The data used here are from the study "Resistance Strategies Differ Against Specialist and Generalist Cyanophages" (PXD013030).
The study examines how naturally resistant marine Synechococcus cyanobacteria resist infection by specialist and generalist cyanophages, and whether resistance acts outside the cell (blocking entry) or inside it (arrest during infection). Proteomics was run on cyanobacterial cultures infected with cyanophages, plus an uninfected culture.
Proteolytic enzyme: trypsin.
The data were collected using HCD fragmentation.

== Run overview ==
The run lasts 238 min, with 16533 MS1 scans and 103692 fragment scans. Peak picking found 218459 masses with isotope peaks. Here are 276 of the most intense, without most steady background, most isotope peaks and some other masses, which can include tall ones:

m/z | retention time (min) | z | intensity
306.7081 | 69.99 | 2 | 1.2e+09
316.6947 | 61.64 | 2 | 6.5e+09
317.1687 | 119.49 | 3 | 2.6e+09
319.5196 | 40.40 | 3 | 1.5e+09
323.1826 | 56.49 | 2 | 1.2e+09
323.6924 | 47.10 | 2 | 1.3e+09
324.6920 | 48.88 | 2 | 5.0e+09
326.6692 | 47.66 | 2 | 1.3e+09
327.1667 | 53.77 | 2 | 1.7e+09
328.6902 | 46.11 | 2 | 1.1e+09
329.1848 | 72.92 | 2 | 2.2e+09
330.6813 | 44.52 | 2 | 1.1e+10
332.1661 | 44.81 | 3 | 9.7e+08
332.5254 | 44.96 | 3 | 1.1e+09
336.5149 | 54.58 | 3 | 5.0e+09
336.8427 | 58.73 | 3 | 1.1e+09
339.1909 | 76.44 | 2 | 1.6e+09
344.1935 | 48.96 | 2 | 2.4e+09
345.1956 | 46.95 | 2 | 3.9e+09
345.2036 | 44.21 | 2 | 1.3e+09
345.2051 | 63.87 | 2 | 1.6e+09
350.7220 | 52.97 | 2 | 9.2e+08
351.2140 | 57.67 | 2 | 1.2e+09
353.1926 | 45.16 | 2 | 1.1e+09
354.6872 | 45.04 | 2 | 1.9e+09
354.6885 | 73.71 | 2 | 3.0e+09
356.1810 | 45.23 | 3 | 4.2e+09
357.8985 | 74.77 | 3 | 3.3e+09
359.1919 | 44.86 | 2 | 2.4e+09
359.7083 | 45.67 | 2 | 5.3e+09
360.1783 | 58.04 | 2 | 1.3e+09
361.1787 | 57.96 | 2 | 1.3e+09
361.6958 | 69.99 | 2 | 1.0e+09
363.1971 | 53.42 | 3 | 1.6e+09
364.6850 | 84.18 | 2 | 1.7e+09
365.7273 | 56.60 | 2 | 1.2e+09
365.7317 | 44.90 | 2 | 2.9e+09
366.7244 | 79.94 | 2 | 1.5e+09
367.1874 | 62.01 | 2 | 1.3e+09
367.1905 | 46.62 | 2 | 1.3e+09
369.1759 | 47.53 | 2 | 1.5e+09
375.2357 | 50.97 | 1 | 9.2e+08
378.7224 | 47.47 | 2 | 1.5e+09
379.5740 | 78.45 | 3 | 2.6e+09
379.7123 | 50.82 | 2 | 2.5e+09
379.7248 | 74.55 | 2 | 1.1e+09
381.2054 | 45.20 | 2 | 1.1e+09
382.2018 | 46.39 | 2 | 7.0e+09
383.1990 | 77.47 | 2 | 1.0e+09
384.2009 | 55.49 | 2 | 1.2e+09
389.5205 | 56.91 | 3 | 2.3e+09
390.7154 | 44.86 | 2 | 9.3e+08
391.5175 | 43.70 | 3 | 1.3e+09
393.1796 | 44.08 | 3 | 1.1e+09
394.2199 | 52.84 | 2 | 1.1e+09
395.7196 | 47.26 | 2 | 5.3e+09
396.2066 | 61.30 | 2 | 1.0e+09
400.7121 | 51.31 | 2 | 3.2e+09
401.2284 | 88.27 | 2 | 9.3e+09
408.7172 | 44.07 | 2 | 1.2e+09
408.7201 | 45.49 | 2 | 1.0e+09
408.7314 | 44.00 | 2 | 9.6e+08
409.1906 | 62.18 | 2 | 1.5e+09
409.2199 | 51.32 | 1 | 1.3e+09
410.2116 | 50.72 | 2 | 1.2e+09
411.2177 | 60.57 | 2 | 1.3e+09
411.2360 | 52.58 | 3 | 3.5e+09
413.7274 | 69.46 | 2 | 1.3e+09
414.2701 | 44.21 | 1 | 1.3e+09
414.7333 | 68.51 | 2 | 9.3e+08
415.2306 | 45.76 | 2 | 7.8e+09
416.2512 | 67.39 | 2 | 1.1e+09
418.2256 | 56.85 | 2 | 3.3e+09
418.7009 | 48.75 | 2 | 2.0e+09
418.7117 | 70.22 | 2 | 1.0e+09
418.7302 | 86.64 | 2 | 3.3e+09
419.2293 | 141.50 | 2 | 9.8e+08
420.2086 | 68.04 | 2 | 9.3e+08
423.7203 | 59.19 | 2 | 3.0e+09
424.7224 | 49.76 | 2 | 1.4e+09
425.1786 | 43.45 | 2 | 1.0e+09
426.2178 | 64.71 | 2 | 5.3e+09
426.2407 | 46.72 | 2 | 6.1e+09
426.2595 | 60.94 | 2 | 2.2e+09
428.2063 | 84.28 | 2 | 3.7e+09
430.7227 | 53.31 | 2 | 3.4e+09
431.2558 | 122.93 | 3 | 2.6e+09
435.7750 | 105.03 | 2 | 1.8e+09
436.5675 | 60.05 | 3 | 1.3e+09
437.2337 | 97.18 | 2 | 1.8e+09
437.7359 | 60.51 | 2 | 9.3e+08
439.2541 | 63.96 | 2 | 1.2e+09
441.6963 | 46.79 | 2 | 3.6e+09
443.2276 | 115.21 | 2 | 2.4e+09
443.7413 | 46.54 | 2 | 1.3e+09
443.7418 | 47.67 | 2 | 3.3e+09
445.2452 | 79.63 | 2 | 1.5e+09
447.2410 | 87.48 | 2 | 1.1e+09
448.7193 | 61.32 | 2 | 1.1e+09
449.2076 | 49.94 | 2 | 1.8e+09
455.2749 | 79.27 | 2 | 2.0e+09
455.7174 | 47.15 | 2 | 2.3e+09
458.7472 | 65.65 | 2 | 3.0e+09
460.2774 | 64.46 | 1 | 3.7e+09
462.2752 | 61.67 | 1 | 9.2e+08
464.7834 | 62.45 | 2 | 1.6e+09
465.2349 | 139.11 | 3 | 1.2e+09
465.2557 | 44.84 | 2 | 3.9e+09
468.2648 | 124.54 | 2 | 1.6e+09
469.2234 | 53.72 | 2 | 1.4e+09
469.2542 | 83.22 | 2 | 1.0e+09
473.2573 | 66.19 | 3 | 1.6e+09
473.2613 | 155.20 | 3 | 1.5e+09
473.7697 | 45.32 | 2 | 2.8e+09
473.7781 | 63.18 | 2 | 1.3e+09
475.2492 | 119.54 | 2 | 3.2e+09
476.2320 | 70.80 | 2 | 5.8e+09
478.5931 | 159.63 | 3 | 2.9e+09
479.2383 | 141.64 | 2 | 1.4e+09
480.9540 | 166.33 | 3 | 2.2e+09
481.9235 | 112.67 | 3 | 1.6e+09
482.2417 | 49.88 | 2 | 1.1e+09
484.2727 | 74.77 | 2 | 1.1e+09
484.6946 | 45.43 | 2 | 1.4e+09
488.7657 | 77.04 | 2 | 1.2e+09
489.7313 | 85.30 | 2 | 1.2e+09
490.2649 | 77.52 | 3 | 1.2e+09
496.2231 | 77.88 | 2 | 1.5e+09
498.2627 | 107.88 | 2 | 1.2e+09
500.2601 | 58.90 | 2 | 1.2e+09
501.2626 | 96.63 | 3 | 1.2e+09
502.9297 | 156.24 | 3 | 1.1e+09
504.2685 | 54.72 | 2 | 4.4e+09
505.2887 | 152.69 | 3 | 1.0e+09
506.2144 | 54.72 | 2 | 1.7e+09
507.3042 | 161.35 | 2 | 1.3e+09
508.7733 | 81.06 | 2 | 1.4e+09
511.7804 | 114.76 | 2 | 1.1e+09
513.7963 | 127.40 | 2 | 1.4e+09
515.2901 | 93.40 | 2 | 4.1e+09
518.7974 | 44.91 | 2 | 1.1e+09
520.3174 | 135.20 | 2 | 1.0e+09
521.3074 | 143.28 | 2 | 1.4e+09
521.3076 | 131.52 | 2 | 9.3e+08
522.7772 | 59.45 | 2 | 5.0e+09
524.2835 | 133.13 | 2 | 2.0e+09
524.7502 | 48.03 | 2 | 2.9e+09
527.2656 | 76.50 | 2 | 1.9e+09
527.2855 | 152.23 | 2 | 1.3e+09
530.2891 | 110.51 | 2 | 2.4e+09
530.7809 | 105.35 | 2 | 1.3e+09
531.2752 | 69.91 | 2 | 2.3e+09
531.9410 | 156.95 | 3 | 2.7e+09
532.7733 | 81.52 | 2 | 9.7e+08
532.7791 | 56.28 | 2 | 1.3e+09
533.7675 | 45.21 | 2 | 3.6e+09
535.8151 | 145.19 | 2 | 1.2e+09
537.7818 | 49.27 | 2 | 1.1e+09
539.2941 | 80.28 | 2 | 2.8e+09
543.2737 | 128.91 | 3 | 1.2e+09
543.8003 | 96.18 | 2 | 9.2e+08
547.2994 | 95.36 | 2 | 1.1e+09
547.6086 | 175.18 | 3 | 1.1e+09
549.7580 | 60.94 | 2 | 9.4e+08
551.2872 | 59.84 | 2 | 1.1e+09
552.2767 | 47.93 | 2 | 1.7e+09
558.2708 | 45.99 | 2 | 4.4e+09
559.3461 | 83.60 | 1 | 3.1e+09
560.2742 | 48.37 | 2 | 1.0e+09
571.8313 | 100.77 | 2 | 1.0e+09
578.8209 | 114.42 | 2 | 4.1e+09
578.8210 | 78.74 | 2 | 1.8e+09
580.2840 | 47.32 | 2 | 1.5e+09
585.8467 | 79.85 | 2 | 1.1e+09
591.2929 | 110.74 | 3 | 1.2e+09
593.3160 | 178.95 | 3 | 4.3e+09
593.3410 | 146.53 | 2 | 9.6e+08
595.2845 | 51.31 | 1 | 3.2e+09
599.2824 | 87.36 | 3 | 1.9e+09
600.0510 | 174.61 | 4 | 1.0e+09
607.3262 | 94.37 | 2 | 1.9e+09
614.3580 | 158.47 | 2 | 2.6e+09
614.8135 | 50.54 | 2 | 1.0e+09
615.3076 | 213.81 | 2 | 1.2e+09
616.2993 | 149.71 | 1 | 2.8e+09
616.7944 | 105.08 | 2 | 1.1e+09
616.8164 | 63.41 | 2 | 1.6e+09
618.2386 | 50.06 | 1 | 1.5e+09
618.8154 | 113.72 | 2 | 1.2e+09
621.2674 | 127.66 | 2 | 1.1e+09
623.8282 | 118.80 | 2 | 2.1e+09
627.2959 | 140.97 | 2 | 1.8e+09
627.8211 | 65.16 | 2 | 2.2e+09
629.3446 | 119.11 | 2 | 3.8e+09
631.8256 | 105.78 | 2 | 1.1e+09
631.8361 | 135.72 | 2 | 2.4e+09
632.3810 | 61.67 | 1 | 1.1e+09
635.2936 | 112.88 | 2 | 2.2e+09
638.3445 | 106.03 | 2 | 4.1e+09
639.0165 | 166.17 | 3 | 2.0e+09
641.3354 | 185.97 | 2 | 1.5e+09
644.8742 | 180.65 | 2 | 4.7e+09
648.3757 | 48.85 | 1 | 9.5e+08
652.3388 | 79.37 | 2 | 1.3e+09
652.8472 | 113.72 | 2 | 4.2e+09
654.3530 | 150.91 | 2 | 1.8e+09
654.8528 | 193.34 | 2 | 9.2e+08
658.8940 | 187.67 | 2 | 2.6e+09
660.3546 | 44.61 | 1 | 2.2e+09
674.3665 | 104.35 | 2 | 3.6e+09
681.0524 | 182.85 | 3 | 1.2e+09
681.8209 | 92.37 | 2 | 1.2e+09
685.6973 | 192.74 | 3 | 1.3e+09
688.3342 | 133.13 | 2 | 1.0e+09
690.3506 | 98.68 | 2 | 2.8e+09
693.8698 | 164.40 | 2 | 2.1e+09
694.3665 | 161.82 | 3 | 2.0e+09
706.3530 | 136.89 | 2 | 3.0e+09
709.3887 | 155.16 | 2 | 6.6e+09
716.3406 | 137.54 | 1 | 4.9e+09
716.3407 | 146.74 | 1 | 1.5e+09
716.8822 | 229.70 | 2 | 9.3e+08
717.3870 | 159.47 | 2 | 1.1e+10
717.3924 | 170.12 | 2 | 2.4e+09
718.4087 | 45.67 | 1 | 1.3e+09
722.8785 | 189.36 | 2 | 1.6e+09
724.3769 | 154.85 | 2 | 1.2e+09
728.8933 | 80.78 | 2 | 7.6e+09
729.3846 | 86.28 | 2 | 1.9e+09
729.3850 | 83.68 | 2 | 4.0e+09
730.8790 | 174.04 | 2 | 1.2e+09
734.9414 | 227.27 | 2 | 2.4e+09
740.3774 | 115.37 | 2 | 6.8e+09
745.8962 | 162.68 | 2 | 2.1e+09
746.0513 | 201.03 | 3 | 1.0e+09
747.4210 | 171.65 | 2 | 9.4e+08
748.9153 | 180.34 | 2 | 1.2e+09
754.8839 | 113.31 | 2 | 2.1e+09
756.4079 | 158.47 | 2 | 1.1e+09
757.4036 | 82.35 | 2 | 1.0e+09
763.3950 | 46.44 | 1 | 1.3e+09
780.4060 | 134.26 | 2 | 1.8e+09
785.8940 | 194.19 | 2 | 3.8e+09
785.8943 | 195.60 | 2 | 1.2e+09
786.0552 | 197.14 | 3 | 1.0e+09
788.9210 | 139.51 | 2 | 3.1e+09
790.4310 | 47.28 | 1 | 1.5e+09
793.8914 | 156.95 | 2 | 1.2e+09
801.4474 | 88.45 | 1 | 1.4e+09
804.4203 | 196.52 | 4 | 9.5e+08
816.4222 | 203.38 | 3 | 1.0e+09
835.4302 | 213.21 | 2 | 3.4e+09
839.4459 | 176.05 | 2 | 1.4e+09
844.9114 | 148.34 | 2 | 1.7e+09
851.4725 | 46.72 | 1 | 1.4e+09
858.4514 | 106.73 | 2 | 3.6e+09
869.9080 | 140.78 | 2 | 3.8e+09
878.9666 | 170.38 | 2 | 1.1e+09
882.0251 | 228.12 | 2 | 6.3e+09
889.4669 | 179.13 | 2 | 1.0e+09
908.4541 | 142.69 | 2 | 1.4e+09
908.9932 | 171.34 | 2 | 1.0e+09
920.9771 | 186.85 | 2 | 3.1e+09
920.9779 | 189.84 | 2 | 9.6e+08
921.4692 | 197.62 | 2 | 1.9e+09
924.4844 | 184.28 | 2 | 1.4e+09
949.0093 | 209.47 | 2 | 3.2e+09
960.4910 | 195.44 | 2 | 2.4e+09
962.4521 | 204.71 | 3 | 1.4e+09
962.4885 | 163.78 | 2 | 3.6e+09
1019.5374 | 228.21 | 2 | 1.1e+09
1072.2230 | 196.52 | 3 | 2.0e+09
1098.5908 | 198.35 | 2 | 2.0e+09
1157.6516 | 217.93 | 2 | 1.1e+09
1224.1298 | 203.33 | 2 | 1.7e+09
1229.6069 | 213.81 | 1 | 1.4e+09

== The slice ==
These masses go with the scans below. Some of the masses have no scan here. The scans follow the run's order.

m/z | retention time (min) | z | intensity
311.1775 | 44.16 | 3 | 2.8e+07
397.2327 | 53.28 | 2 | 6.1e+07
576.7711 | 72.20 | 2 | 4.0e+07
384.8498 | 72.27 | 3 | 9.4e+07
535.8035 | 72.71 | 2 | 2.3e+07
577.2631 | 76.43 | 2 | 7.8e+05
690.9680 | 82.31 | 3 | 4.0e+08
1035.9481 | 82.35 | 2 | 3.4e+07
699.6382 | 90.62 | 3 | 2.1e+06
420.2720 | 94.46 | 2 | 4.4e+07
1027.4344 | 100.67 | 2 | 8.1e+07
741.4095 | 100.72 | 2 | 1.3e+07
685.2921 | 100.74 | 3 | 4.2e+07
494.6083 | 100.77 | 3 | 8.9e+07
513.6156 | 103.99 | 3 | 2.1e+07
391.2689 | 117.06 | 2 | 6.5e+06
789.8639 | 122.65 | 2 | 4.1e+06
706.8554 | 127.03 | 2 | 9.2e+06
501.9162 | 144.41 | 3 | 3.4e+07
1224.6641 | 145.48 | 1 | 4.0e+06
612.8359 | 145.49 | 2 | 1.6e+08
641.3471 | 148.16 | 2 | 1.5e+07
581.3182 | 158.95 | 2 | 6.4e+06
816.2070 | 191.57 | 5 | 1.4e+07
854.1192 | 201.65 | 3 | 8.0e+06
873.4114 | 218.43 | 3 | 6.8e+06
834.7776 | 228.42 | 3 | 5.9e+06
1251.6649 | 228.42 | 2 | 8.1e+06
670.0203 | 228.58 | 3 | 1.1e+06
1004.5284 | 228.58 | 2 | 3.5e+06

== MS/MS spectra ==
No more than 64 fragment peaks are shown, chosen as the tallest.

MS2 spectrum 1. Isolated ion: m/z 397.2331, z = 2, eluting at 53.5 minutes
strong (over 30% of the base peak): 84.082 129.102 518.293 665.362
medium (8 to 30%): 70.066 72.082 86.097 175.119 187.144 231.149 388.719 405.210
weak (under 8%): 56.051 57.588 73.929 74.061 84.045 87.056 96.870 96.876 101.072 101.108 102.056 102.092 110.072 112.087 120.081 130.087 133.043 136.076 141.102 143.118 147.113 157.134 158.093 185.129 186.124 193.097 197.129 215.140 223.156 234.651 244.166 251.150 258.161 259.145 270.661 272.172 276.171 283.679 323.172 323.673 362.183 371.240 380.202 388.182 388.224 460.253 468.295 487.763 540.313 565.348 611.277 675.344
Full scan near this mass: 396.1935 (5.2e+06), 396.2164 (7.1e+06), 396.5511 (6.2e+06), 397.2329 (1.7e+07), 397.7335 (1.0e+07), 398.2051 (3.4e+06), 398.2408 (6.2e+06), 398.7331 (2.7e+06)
Matches: none found

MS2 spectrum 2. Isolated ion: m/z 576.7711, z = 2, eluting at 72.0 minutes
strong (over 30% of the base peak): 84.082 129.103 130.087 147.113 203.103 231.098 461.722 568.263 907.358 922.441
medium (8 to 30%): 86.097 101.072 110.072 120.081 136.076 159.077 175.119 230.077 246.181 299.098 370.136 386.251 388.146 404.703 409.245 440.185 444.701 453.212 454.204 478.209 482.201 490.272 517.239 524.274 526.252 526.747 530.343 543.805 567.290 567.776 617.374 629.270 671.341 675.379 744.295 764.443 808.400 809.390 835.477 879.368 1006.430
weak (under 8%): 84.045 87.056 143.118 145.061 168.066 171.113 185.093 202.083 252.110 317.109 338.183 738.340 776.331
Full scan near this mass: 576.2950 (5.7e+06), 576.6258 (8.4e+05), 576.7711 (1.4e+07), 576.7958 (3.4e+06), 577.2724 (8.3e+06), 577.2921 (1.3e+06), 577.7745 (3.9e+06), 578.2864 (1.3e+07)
Matches: {"TENHFDYVK": 0.99}
Peak labels:
84.045: immonium E-H2O
84.082: immonium K-NH3
87.056: immonium N
110.072: immonium H
120.081: immonium F
129.103: y1-H2O
130.087: y1-NH3
136.076: immonium Y
147.113: y1
203.103: a2
231.098: b2
246.181: y2
252.110: int(NH)
404.703: y6^2
409.245: y3
453.212: y7-NH3^2
454.204: a4
461.722: y7^2
482.201: b4
517.239: y8-H2O^2
524.274: y4
629.270: b5
671.341: y5
744.295: b6
808.400: y6
879.368: a7
907.358: b7
922.441: y7
1006.430: b8

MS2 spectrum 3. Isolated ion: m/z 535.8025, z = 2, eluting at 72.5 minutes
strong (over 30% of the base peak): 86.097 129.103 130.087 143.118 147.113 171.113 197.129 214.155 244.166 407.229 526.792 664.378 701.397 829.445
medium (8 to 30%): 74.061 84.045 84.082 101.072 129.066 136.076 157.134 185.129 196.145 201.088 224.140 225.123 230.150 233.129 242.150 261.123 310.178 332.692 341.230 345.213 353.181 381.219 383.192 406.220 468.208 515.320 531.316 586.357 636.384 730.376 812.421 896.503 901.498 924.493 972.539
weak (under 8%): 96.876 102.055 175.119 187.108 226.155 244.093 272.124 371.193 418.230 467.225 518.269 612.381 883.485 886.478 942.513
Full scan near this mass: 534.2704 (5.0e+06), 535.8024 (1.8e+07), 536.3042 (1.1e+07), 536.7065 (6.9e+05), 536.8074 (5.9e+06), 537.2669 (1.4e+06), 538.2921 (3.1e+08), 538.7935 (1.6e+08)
Matches: {"AIRPPEPYK": 0.98}
Peak labels:
84.045: immonium E-H2O
84.082: immonium K-NH3
86.097: immonium L/I
102.055: immonium E
129.103: y1-H2O
130.087: y1-NH3
136.076: immonium Y
147.113: y1
157.134: a2
185.129: b2
310.178: y2
332.692: b6^2
341.230: b3
381.219: b7^2
407.229: y3
636.384: a6
664.378: b6
730.376: y6
886.478: y7
896.503: a8
924.493: b8
Likely co-fragmented peptide: QIQDAGITPK, 2+, precursor 535.80. Ions: b2 242.150, y2 244.166, y3 345.213, y5 515.320, y6 586.357, y8 829.445

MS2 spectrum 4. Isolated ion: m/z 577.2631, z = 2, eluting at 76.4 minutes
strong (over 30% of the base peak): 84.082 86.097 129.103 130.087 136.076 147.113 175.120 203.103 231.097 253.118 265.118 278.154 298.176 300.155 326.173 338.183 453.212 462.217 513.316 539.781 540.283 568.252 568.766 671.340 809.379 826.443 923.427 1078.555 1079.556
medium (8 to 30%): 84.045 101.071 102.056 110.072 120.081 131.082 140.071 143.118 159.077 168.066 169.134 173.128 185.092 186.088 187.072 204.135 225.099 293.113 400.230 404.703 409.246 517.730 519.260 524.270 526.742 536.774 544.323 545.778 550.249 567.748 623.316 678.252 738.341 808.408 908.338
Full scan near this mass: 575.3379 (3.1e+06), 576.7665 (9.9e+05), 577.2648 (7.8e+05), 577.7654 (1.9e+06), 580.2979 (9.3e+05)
Compared with scan 2, the neutral mass is about 0.98 Da heavier. The peaks in common include that scan's b2, y1, y3, y4, y5, y6 and y6^2. Moved by the same mass, divided by the ion's charge: that scan's b7 to 908.338, y7 to 923.427, y7^2 to 462.217.
Matches: {"TEN(deam)HFDYVK": 0.99}
Peak labels:
84.045: immonium E-H2O
84.082: immonium K-NH3
102.056: immonium E
110.072: immonium H
120.081: immonium F
129.103: y1-H2O
130.087: y1-NH3
136.076: immonium Y
147.113: y1
203.103: a2
231.097: b2
404.703: y6^2
409.246: y3
453.212: y7-H2O^2
462.217: y7^2
517.730: y8-H2O^2
524.270: y4
526.742: y8^2
568.252: prec-H2O^2
671.340: y5
808.408: y6
908.338: b7
923.427: y7

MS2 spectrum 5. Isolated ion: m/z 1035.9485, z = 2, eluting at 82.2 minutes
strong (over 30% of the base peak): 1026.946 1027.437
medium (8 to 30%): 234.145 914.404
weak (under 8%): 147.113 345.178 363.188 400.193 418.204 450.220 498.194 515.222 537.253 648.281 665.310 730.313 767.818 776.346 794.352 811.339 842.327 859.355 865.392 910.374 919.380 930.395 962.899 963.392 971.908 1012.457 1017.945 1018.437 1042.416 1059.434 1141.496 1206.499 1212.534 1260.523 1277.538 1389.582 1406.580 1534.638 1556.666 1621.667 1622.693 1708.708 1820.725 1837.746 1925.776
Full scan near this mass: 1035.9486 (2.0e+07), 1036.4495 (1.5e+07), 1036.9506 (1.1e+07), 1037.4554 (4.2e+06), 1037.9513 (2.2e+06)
Matches: {"QDRDSGAEAEFAEQSSESK": 0.99}
Peak labels:
147.113: y1
234.145: y2
345.178: y3-H2O
363.188: y3
400.193: b3
450.220: y4
498.194: b4-NH3
515.222: b4
537.253: y5
648.281: y6-NH3
665.310: y6
730.313: b7
767.818: b14^2
776.346: y7-H2O
794.352: y7
811.339: b15^2
842.327: b8-NH3
859.355: b8
865.392: y8
910.374: b17-H2O^2
914.404: y17^2
919.380: b17^2
930.395: b9
962.899: b18^2
963.392: y18-NH3^2
971.908: y18^2
1012.457: y9
1026.946: prec-H2O^2
1027.437: prec-NH3^2
1042.416: b10-NH3
1059.434: b10
1141.496: y10
1206.499: b11
1212.534: y11
1260.523: b12-NH3
1277.538: b12
1406.580: b13
1534.638: b14
1556.666: y15
1621.667: b15
1708.708: b16
1820.725: b17-NH3
1837.746: b17
1925.776: y18-NH3

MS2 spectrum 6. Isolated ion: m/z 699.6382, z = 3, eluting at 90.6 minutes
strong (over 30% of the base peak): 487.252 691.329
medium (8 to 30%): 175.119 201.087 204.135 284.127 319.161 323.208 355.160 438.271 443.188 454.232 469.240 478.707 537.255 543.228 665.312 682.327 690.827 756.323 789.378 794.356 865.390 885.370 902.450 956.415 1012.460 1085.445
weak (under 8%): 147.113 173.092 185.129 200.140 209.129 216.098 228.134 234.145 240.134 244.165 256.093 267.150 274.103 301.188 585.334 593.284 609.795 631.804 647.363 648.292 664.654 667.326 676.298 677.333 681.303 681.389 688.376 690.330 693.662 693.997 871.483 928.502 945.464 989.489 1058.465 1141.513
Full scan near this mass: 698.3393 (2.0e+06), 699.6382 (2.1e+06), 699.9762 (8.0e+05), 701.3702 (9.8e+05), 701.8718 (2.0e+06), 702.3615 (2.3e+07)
Relative to scan 5, the neutral mass is about 26.01 Da heavier. Shared peaks include that scan's y1, y2, y5, y6, y7, y8 and y9. Moved by the same mass: scan 5's b7 to 756.323, b8 to 885.370, b9 to 956.415, b10 to 1085.445.
Matches: {"(+26)-QDRDSGAEAEFAEQSSESK": 0.80}
Peak labels:
147.113: y1
173.092: y3-H2O^2
216.098: int(SGA)
234.145: y2
443.188: b8^2
478.707: b9^2
537.255: y5
543.228: b10^2
665.312: y6
756.323: b7
794.356: y7
865.390: y8
885.370: b8
956.415: b9
1012.460: y9
1085.445: b10

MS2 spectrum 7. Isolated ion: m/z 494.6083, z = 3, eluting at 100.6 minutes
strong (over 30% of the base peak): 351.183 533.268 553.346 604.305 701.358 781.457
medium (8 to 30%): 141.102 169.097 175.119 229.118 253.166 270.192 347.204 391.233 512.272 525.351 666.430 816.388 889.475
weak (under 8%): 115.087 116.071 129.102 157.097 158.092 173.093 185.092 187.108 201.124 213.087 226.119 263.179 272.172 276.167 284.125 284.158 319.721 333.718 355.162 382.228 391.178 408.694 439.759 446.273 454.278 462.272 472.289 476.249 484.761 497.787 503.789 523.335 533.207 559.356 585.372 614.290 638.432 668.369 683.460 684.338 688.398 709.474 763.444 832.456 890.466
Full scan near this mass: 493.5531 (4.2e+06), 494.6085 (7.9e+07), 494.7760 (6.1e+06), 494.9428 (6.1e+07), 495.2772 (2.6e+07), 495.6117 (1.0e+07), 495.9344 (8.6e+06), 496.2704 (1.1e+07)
Matches: {"LRPSVLDPAGEATR": 0.99}
Peak labels:
141.102: int(PA-CO)
157.097: int(PS-CO)
158.092: y1-NH3
169.097: int(PA)
173.093: int(AT)
175.119: y1
185.092: int(PS)
187.108: int(SV)
201.124: int(LD-CO)
213.087: int(DP)
226.119: int(PAG)
229.118: int(LD)
253.166: b2-NH3
270.192: b2
276.167: y2
284.125: int(DPA)
333.718: b6^2
347.204: y3
351.183: y7^2
355.162: int(PAGE)
382.228: b7-H2O^2
391.233: b7^2
408.694: y8^2
439.759: b8^2
454.278: b4
476.249: y4
503.789: b10^2
512.272: int(PSVLD)
525.351: a5
533.268: y5
553.346: b5
604.305: y6
638.432: a6
666.430: b6
684.338: y7-NH3
701.358: y7
763.444: b7-H2O
781.457: b7
816.388: y8

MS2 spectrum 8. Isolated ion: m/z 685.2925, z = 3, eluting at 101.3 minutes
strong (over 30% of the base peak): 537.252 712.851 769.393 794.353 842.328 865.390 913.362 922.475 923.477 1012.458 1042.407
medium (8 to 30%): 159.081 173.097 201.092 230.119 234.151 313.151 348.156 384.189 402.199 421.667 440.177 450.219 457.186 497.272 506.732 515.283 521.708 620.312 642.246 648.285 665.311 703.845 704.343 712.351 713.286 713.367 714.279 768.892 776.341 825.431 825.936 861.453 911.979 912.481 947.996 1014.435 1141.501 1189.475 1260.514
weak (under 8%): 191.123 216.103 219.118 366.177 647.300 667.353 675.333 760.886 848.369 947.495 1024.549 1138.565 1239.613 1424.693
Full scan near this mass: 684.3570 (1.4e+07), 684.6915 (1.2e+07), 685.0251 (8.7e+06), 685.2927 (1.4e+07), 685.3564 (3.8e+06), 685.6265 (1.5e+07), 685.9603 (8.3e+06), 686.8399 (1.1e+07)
Compared with scan 5, this peptide measures about 17.03 Da lighter. The peaks in common include scan 5's y4, y5, y6, y7, y8, y9 and y10. Moved by the same mass: that scan's b7 to 713.286, b8 to 842.328, b9 to 913.362, b10 to 1042.407, b11 to 1189.475.
Matches: {"(pyro)-QDRDSGAEAEFAEQSSESK": 0.99}
Peak labels:
348.156: int(AEF)
421.667: b8^2
450.219: y4
457.186: b9^2
506.732: y9^2
521.708: b10^2
537.252: y5
642.246: b6
647.300: y6-H2O
648.285: y6-NH3
665.311: y6
713.286: b7
776.341: y7-H2O
794.353: y7
842.328: b8
848.369: y8-NH3
865.390: y8
913.362: b9
1012.458: y9
1042.407: b10
1141.501: y10
1189.475: b11
1260.514: b12

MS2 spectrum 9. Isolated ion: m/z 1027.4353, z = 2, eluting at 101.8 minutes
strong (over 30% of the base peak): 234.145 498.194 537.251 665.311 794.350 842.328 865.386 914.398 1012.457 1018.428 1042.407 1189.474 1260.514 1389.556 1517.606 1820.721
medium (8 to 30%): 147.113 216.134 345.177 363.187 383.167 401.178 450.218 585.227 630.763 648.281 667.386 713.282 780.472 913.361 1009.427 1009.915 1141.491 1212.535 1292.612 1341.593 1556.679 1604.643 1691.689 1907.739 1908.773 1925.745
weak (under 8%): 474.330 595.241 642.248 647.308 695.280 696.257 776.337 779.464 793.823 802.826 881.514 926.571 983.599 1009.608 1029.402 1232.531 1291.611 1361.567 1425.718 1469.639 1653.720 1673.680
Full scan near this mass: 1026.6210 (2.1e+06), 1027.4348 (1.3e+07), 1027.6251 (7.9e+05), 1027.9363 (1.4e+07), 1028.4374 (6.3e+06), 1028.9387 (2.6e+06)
The same neutral mass as scan 8, in a different charge state. The peaks in common include scan 8's b12, y4, y5, y6, y7, y8, y9 and y10.
Matches: {"(pyro)-QDRDSGAEAEFAEQSSESK": 0.99}
Peak labels:
147.113: y1
216.134: y2-H2O
234.145: y2
345.177: y3-H2O
363.187: y3
383.167: b3
450.218: y4
498.194: b4
537.251: y5
585.227: b5
595.241: b11^2
630.763: b12^2
642.248: b6
648.281: y6-NH3
665.311: y6
695.280: b13^2
696.257: b7-NH3
713.282: b7
776.337: y7-H2O
793.823: b15-H2O^2
794.350: y7
802.826: b15^2
842.328: b8
865.386: y8
913.361: b9
914.398: y17^2
1012.457: y9
1018.428: prec-H2O^2
1042.407: b10
1141.491: y10
1189.474: b11
1212.535: y11
1260.514: b12
1341.593: y12
1361.567: a13
1389.556: b13
1469.639: y14
1517.606: b14
1556.679: y15
1604.643: b15
1673.680: b16-H2O
1691.689: b16
1820.721: b17
1907.739: b18

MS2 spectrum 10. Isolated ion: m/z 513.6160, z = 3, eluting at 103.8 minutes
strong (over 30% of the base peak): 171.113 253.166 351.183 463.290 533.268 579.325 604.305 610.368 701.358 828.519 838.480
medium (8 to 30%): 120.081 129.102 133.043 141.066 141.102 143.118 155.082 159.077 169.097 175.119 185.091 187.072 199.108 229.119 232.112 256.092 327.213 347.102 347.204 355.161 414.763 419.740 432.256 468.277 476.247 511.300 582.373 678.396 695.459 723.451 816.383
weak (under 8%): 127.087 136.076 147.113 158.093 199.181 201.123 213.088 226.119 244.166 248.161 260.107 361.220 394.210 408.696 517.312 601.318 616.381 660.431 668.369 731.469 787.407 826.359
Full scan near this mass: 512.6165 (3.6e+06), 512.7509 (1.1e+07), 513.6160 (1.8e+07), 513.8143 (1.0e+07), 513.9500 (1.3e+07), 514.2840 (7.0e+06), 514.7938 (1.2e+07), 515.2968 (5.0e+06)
Relative to scan 7, the neutral mass is about 57.02 Da heavier. Recurring here: that scan's y3, y4, y5, y6, y7, y7^2, y8 and y8^2. Shifted by that mass: scan 7's b2 to 327.213, b4 to 511.300, b5 to 610.368, b6 to 723.451, b7 to 838.480.
Matches: {"(cam)-LRPSVLDPAGEATR": 0.75}
Peak labels:
141.102: int(PA-CO)
143.118: a1
158.093: y1-NH3
159.077: int(GE-CO)
169.097: int(PA)
171.113: b1
175.119: y1
185.091: int(PS)
187.072: int(GE)
201.123: int(LD-CO)
213.088: int(DP)
226.119: int(PAG)
229.119: int(LD)
327.213: b2
347.204: y3
351.183: y7^2
355.161: int(PAGE)
408.696: y8^2
419.740: b7^2
476.247: y4
511.300: b4
533.268: y5
582.373: a5
604.305: y6
610.368: b5
695.459: a6
701.358: y7
723.451: b6
816.383: y8
838.480: b7

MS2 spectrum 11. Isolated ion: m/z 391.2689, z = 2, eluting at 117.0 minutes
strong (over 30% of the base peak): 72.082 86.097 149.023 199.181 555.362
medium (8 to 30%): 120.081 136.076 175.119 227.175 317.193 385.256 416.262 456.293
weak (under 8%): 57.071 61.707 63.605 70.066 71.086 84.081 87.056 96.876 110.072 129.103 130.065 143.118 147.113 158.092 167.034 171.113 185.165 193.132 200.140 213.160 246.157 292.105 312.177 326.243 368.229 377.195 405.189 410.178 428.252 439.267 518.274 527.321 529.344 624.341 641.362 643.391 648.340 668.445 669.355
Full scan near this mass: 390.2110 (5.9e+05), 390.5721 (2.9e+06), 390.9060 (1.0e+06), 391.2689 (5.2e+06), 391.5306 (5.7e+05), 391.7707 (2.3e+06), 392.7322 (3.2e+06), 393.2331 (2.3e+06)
Matches: {"LLVAPLR": 0.99}
Peak labels:
70.066: immonium P
72.082: immonium V
86.097: immonium L/I
143.118: int(VA-CO)
158.092: y1-NH3
171.113: int(VA)
175.119: y1
185.165: int(LV-CO)
199.181: a2
213.160: int(LV)
227.175: b2
326.243: b3
368.229: y3-NH3
385.256: y3
439.267: y4-NH3
456.293: y4
555.362: y5
668.445: y6

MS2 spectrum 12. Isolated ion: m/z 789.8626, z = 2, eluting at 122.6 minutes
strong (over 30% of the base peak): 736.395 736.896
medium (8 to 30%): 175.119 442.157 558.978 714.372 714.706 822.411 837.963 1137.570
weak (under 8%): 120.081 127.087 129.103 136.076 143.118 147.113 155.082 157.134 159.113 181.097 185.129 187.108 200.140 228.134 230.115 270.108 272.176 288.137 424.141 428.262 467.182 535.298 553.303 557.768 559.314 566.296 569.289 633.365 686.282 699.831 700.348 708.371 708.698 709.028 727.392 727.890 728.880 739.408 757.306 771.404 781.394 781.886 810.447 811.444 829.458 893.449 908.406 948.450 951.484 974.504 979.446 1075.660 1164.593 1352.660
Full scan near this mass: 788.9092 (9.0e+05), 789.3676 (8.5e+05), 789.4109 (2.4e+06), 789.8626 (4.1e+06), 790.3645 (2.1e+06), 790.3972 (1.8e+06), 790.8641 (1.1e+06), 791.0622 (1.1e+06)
Matches: {"GPDGDPFAPQTSYAR": 0.80}
Peak labels:
120.081: immonium F
127.087: a2
136.076: immonium Y
155.082: b2
175.119: y1
270.108: b3
442.157: b5
569.289: y10^2
686.282: b7
822.411: y7
893.449: y8
1137.570: y10

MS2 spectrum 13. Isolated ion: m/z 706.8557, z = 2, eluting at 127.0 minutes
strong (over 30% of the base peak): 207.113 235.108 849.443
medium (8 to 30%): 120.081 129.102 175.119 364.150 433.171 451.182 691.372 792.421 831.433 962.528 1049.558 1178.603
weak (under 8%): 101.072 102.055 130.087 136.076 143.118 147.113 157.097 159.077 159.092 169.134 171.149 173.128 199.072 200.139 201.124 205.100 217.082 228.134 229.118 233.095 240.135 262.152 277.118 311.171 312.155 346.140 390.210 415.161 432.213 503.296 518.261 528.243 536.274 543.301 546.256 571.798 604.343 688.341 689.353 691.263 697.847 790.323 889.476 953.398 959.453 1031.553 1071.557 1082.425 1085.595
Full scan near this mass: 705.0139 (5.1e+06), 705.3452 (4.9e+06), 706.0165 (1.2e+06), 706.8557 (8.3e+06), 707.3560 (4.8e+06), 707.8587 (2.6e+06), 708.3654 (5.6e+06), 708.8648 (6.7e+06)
Matches: {"SFESIGTSTLQSR": 0.99}
Peak labels:
101.072: immonium Q
102.055: immonium E
120.081: immonium F
159.077: int(GT)
173.128: int(SI-CO)
175.119: y1
199.072: int(ES-H2O)
201.124: int(SI)
207.113: a2
217.082: int(ES)
235.108: b2
262.152: y2
277.118: int(FE)
346.140: b3-H2O
364.150: b3
390.210: y3
433.171: b4-H2O
451.182: b4
503.296: y4
546.256: b5-H2O
604.343: y5
691.372: y6
697.847: prec-H2O^2
792.421: y7
831.433: y8-H2O
849.443: y8
962.528: y9
1031.553: y10-H2O
1049.558: y10
1178.603: y11

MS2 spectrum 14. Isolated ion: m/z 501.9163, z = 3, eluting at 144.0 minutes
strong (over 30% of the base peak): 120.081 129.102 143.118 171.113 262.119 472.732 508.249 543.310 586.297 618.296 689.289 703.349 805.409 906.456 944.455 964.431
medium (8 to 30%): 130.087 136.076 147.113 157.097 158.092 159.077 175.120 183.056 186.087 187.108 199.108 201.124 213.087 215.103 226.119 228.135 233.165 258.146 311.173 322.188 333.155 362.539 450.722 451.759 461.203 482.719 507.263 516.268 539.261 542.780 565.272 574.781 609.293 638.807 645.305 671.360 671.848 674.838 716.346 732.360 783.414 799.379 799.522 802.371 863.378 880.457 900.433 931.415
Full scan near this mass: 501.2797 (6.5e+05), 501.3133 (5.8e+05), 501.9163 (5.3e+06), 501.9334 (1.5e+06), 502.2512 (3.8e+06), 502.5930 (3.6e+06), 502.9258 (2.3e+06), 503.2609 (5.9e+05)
Matches: {"GGLFNAPDFYM(ox)KK": 0.99}
Peak labels:
120.081: immonium F
129.102: y1-H2O
130.087: y1-NH3
136.076: immonium Y
147.113: y1
228.135: b3
333.155: int(FNA)
472.732: y7^2
508.249: y8^2
565.272: y9^2
638.807: y10^2
880.457: y7-CH4SO
944.455: y7

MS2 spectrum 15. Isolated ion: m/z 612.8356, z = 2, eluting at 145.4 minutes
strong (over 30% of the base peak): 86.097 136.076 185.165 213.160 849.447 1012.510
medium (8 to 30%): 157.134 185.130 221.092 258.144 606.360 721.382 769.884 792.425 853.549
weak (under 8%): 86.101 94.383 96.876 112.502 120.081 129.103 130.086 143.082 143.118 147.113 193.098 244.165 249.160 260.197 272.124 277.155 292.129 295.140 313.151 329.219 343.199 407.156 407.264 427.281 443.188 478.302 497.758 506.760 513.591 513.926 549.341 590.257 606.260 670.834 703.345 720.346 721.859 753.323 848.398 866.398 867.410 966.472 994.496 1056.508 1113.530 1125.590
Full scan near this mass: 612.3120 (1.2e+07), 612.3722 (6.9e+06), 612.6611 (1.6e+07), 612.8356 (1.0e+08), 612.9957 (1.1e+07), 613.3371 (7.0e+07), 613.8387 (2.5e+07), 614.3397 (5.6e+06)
Matches: {"VIYGADGAAFLK": 0.99}
Peak labels:
86.097: immonium L/I
120.081: immonium F
129.103: y1-H2O
130.086: y1-NH3
136.076: immonium Y
143.082: int(AA)
147.113: y1
185.165: a2
193.098: int(YG-CO)
213.160: b2
221.092: int(YG)
249.160: int(IY-CO)
260.197: y2
277.155: int(IY)
292.129: int(YGA)
407.156: int(YGAD)
407.264: y3
478.302: y4
497.758: y10-H2O^2
506.760: y10^2
549.341: y5
606.360: y6
721.382: y7
792.425: y8
849.447: y9
994.496: y10-H2O
1012.510: y10
1125.590: y11

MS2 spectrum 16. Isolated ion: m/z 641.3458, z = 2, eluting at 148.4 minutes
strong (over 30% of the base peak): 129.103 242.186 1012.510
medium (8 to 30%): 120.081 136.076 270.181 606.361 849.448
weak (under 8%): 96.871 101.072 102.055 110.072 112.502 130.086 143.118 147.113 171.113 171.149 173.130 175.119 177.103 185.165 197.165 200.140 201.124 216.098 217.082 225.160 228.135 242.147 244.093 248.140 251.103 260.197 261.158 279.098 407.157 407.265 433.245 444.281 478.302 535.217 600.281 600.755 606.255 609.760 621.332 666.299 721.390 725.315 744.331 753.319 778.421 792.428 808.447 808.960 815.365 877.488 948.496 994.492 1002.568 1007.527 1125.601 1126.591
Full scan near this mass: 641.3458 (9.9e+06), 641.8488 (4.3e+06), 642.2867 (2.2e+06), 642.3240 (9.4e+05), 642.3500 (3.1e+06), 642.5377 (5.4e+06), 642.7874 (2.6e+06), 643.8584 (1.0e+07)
Compared with scan 15, the neutral mass is about 57.02 Da heavier. Recurring here: that scan's y3, y4, y6, y7, y8, y9, y10 and y11. Shifted by that mass: that scan's b2 to 270.181.
Matches: {"(cam)-VIYGADGAAFLK": 0.85}
Peak labels:
120.081: immonium F
129.103: a1
130.086: y1-NH3
136.076: immonium Y
147.113: y1
242.186: a2
244.093: int(GAD)
260.197: y2
261.158: int(FL)
270.181: b2
407.157: int(YGAD)
407.265: y3
433.245: b3
478.302: y4
606.361: y6
721.390: y7
792.428: y8
849.448: y9
994.492: y10-H2O
1012.510: y10
1125.601: y11

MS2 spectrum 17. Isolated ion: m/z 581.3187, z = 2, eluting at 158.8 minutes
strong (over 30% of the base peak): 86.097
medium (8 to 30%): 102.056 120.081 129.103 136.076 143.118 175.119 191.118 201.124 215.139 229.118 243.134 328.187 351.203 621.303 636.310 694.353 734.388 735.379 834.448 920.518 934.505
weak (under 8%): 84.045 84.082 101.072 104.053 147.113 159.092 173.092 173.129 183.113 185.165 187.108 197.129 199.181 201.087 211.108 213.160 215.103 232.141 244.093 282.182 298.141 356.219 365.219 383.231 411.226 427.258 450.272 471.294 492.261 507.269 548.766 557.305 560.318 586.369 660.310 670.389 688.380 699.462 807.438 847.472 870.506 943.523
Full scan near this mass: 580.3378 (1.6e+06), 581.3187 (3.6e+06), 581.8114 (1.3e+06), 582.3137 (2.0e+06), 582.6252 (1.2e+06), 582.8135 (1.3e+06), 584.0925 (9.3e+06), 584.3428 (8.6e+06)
Matches: {"VDLVVEAFNR": 0.99}
Peak labels:
84.045: immonium E-H2O
86.097: immonium L/I
102.056: immonium E
120.081: immonium F
175.119: y1
187.108: a2
215.103: b2
328.187: b3
427.258: b4
507.269: y4
636.310: y5
735.379: y6
834.448: y7

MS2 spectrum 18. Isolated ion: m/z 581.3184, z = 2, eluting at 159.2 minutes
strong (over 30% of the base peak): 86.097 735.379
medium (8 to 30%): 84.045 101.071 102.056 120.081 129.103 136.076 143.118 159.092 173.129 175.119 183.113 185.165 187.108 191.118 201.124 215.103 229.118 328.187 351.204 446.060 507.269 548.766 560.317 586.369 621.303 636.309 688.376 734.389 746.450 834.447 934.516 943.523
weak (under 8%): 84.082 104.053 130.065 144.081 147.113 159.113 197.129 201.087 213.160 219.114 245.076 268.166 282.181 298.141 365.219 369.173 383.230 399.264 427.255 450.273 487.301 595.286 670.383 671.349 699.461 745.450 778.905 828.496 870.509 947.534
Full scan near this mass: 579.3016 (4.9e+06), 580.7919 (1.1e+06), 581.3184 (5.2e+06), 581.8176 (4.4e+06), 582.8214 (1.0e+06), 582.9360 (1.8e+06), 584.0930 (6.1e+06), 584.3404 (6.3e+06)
The same precursor as scan 17 and at about the same time. The peaks in common include that scan's b2, b3, b4, y1, y4, y5, y6 and y7.
Matches: {"VDLVVEAFNR": 0.99}
Peak labels:
84.045: immonium E-H2O
86.097: immonium L/I
102.056: immonium E
120.081: immonium F
175.119: y1
185.165: int(LV-CO)
187.108: a2
191.118: int(AF-CO)
201.087: int(EA)
201.124: int(DL-CO)
213.160: int(LV)
215.103: b2
219.114: int(AF)
229.118: int(DL)
328.187: b3
399.264: a4
427.255: b4
507.269: y4
636.309: y5
735.379: y6
834.447: y7
947.534: y8

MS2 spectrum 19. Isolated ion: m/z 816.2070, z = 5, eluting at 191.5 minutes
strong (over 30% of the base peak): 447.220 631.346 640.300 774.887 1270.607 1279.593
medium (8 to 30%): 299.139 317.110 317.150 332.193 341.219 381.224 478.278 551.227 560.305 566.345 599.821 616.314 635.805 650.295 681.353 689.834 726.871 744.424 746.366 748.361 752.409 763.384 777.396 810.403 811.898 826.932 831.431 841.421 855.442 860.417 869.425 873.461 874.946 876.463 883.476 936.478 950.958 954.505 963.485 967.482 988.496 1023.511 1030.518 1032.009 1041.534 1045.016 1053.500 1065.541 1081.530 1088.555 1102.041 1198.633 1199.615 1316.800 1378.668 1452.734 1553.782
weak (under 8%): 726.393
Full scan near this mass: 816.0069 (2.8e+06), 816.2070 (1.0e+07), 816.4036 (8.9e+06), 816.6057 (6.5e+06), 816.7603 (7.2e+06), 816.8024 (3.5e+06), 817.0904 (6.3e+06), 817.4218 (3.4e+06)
Matches: {"VQHITFDLSGGDPQLEYIEGQSIGIVPEGEDAN(deam)GKPHK via the M+1 peak": 0.90}
Peak labels:
317.110: int(SGGD)
381.224: y3
478.278: b4
566.345: y5
635.805: b12^2
640.300: y12^2
689.834: y13^2
726.393: b6
746.366: y14^2
748.361: b14^2
752.409: y7
774.887: y15^2
831.431: y16^2
841.421: b7
860.417: b16-H2O^2
869.425: b16^2
874.946: y17^2
950.958: b17^2
954.505: b8
967.482: y19^2
1023.511: b9-H2O
1032.009: y20^2
1041.534: b9
1053.500: y10
1081.530: b10-NH3
1088.555: y21^2
1270.607: b12
1279.593: y12
1378.668: y13

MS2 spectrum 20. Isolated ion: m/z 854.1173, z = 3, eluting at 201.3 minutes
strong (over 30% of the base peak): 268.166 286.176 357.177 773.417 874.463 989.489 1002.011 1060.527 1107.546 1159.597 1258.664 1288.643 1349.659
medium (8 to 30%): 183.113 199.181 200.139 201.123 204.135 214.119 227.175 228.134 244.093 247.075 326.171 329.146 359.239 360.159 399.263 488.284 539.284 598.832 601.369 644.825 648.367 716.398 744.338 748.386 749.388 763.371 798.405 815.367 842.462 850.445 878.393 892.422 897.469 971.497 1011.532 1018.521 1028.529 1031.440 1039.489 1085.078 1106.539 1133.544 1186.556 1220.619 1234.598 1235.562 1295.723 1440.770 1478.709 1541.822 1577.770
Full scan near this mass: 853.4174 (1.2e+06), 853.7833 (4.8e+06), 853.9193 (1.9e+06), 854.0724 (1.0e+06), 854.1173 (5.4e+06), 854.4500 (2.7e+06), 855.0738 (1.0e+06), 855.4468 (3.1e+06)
Matches: {"(ac)-ATLLDQLSAM(ox)TVVVADTGDLEAIR": 0.90}
Peak labels:
357.177: int(LDQ)
359.239: y3
399.263: int(TVVV)
488.284: y4
601.369: y5
716.398: y6
773.417: y7
874.463: y8
989.489: y9
1060.527: y10
1159.597: y11
1186.556: b11-NH3
1258.664: y12
1440.770: y14-H2O
1541.822: y15-CH4SO

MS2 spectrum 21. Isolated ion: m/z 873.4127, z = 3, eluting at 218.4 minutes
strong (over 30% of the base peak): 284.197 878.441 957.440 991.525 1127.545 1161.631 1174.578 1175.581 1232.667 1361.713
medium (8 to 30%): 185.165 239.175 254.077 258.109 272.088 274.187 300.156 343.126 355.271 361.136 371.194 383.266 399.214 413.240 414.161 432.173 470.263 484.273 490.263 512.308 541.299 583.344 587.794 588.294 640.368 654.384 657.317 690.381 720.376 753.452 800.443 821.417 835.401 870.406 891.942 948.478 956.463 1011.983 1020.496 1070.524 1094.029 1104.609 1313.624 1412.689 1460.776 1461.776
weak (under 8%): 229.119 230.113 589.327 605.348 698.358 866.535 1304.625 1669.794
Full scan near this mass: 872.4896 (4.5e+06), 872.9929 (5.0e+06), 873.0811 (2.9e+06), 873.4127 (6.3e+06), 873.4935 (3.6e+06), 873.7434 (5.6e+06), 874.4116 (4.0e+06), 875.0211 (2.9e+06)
Matches: {"DSSAAFQELGAEVWGISGDDAISHR": 0.99}
Peak labels:
230.113: int(SAA)
258.109: int(GAE)
272.088: b3-H2O
300.156: int(ELG)
343.126: b4-H2O
361.136: b4
371.194: int(QEL)
399.214: y3
414.161: b5-H2O
432.173: b5
657.317: y12^2
698.358: y6
835.401: y16^2
870.406: y8
891.942: y17^2
956.463: y18^2
957.440: y9
1011.983: y19-NH3^2
1020.496: y19^2
1070.524: y10
1094.029: y20^2
1127.545: y11
1313.624: y12
1412.689: y13
1669.794: y16
Likely co-fragmented peptide: VALVEAGIIGMTVSEVR, 2+, precursor 872.49. Ions: y2 274.187, b3 284.197, b4 383.266, y4 490.263, b5 512.308, b6 583.344, y5 589.327, b7 640.368, y6 690.381, b8 753.452, y7 821.417, b9 866.535, y8 878.441, y9 991.525, y10 1104.609, y11 1161.631, y12 1232.667, y13 1361.713, y14 1460.776

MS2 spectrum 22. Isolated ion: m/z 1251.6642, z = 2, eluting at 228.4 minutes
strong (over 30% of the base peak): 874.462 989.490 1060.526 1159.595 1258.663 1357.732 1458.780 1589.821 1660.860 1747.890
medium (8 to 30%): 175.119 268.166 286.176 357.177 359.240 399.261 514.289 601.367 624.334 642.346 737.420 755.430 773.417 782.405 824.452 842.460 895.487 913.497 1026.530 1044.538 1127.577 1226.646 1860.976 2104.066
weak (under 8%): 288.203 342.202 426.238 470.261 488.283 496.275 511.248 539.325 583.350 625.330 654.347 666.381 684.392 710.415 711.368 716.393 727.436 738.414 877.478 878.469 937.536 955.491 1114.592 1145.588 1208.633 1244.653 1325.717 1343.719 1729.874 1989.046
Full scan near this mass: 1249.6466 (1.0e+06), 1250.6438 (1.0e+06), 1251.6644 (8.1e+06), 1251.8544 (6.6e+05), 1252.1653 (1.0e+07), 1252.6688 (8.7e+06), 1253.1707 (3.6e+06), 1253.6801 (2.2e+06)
Compared with scan 20, this peptide measures about 58.02 Da lighter. Recurring here: that scan's y5, y6, y7, y8, y9, y10, y11 and y12.
Matches: {"ATLLDQLSAMTVVVADTGDLEAIR": 0.99}
Peak labels:
175.119: y1
268.166: b3-H2O
286.176: b3
288.203: y2
342.202: int(LLD)
357.177: int(LDQ)
359.240: y3
399.261: b4
470.261: int(LLDQ)
488.283: y4
496.275: b5-H2O
514.289: b5
601.367: y5
624.334: b6-H2O
642.346: b6
716.393: y6
727.436: a7
737.420: b7-H2O
755.430: b7
773.417: y7
824.452: b8-H2O
842.460: b8
874.462: y8
895.487: b9-H2O
913.497: b9
989.490: y9
1026.530: b10-H2O
1044.538: b10
1060.526: y10
1127.577: b11-H2O
1145.588: b11
1159.595: y11
1226.646: b12-H2O
1244.653: b12
1258.663: y12
1325.717: b13-H2O
1343.719: b13
1357.732: y13
1458.780: y14
1589.821: y15
1660.860: y16
1747.890: y17
1860.976: y18
1989.046: y19
2104.066: y20

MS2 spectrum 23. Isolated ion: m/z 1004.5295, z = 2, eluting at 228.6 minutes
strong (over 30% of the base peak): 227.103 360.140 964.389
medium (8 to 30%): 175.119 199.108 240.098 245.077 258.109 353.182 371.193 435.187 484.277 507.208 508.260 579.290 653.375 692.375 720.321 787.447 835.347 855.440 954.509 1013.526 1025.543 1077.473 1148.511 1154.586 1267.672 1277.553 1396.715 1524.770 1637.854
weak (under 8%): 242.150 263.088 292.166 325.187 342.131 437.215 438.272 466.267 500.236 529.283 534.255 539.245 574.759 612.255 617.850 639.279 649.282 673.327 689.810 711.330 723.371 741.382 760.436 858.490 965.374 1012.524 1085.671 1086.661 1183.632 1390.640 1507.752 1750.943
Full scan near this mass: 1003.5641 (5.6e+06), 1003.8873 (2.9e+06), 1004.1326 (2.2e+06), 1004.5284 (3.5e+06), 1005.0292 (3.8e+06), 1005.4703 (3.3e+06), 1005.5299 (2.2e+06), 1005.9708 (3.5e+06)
Matches: {"EQLIQELEAVYLAAFDR": 0.99}
Peak labels:
175.119: y1
240.098: b2-H2O
242.150: int(QL)
258.109: b2
353.182: b3-H2O
371.193: b3
437.215: y3
466.267: b4-H2O
484.277: b4
500.236: int(QELE)
579.290: y5
692.375: y6
723.371: b6-H2O
741.382: b6
855.440: y7
954.509: y8
1025.543: y9
1154.586: y10
1267.672: y11
1396.715: y12
1507.752: y13-NH3
1524.770: y13
1637.854: y14
1750.943: y15

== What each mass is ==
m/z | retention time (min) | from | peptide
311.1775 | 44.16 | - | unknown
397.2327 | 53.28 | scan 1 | unknown
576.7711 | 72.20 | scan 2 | TENHFDYVK
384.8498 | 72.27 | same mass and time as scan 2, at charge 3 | TENHFDYVK
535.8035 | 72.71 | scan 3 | AIRPPEPYK
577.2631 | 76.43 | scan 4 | TEN(deam)HFDYVK
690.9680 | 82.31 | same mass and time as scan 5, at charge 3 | QDRDSGAEAEFAEQSSESK
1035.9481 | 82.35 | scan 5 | QDRDSGAEAEFAEQSSESK
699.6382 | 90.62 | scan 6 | (+26)-QDRDSGAEAEFAEQSSESK (uncertain)
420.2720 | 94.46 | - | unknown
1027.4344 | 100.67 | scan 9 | (pyro)-QDRDSGAEAEFAEQSSESK
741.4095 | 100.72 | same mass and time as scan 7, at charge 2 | LRPSVLDPAGEATR
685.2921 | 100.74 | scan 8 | (pyro)-QDRDSGAEAEFAEQSSESK
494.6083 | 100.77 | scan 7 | LRPSVLDPAGEATR
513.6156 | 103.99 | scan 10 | (cam)-LRPSVLDPAGEATR (uncertain)
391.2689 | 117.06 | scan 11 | LLVAPLR
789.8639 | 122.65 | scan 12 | GPDGDPFAPQTSYAR (uncertain)
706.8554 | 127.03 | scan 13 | SFESIGTSTLQSR
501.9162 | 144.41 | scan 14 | GGLFNAPDFYM(ox)KK
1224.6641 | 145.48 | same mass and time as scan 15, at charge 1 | VIYGADGAAFLK
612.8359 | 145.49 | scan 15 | VIYGADGAAFLK
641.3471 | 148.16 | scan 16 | (cam)-VIYGADGAAFLK
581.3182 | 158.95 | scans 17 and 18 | VDLVVEAFNR
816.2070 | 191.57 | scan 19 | VQHITFDLSGGDPQLEYIEGQSIGIVPEGEDAN(deam)GKPHK via the M+1 peak
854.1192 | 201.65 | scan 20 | (ac)-ATLLDQLSAM(ox)TVVVADTGDLEAIR
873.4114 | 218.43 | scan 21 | DSSAAFQELGAEVWGISGDDAISHR
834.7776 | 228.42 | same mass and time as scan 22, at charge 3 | ATLLDQLSAMTVVVADTGDLEAIR
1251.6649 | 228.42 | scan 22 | ATLLDQLSAMTVVVADTGDLEAIR
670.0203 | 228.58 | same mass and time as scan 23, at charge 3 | EQLIQELEAVYLAAFDR
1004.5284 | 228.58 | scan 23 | EQLIQELEAVYLAAFDR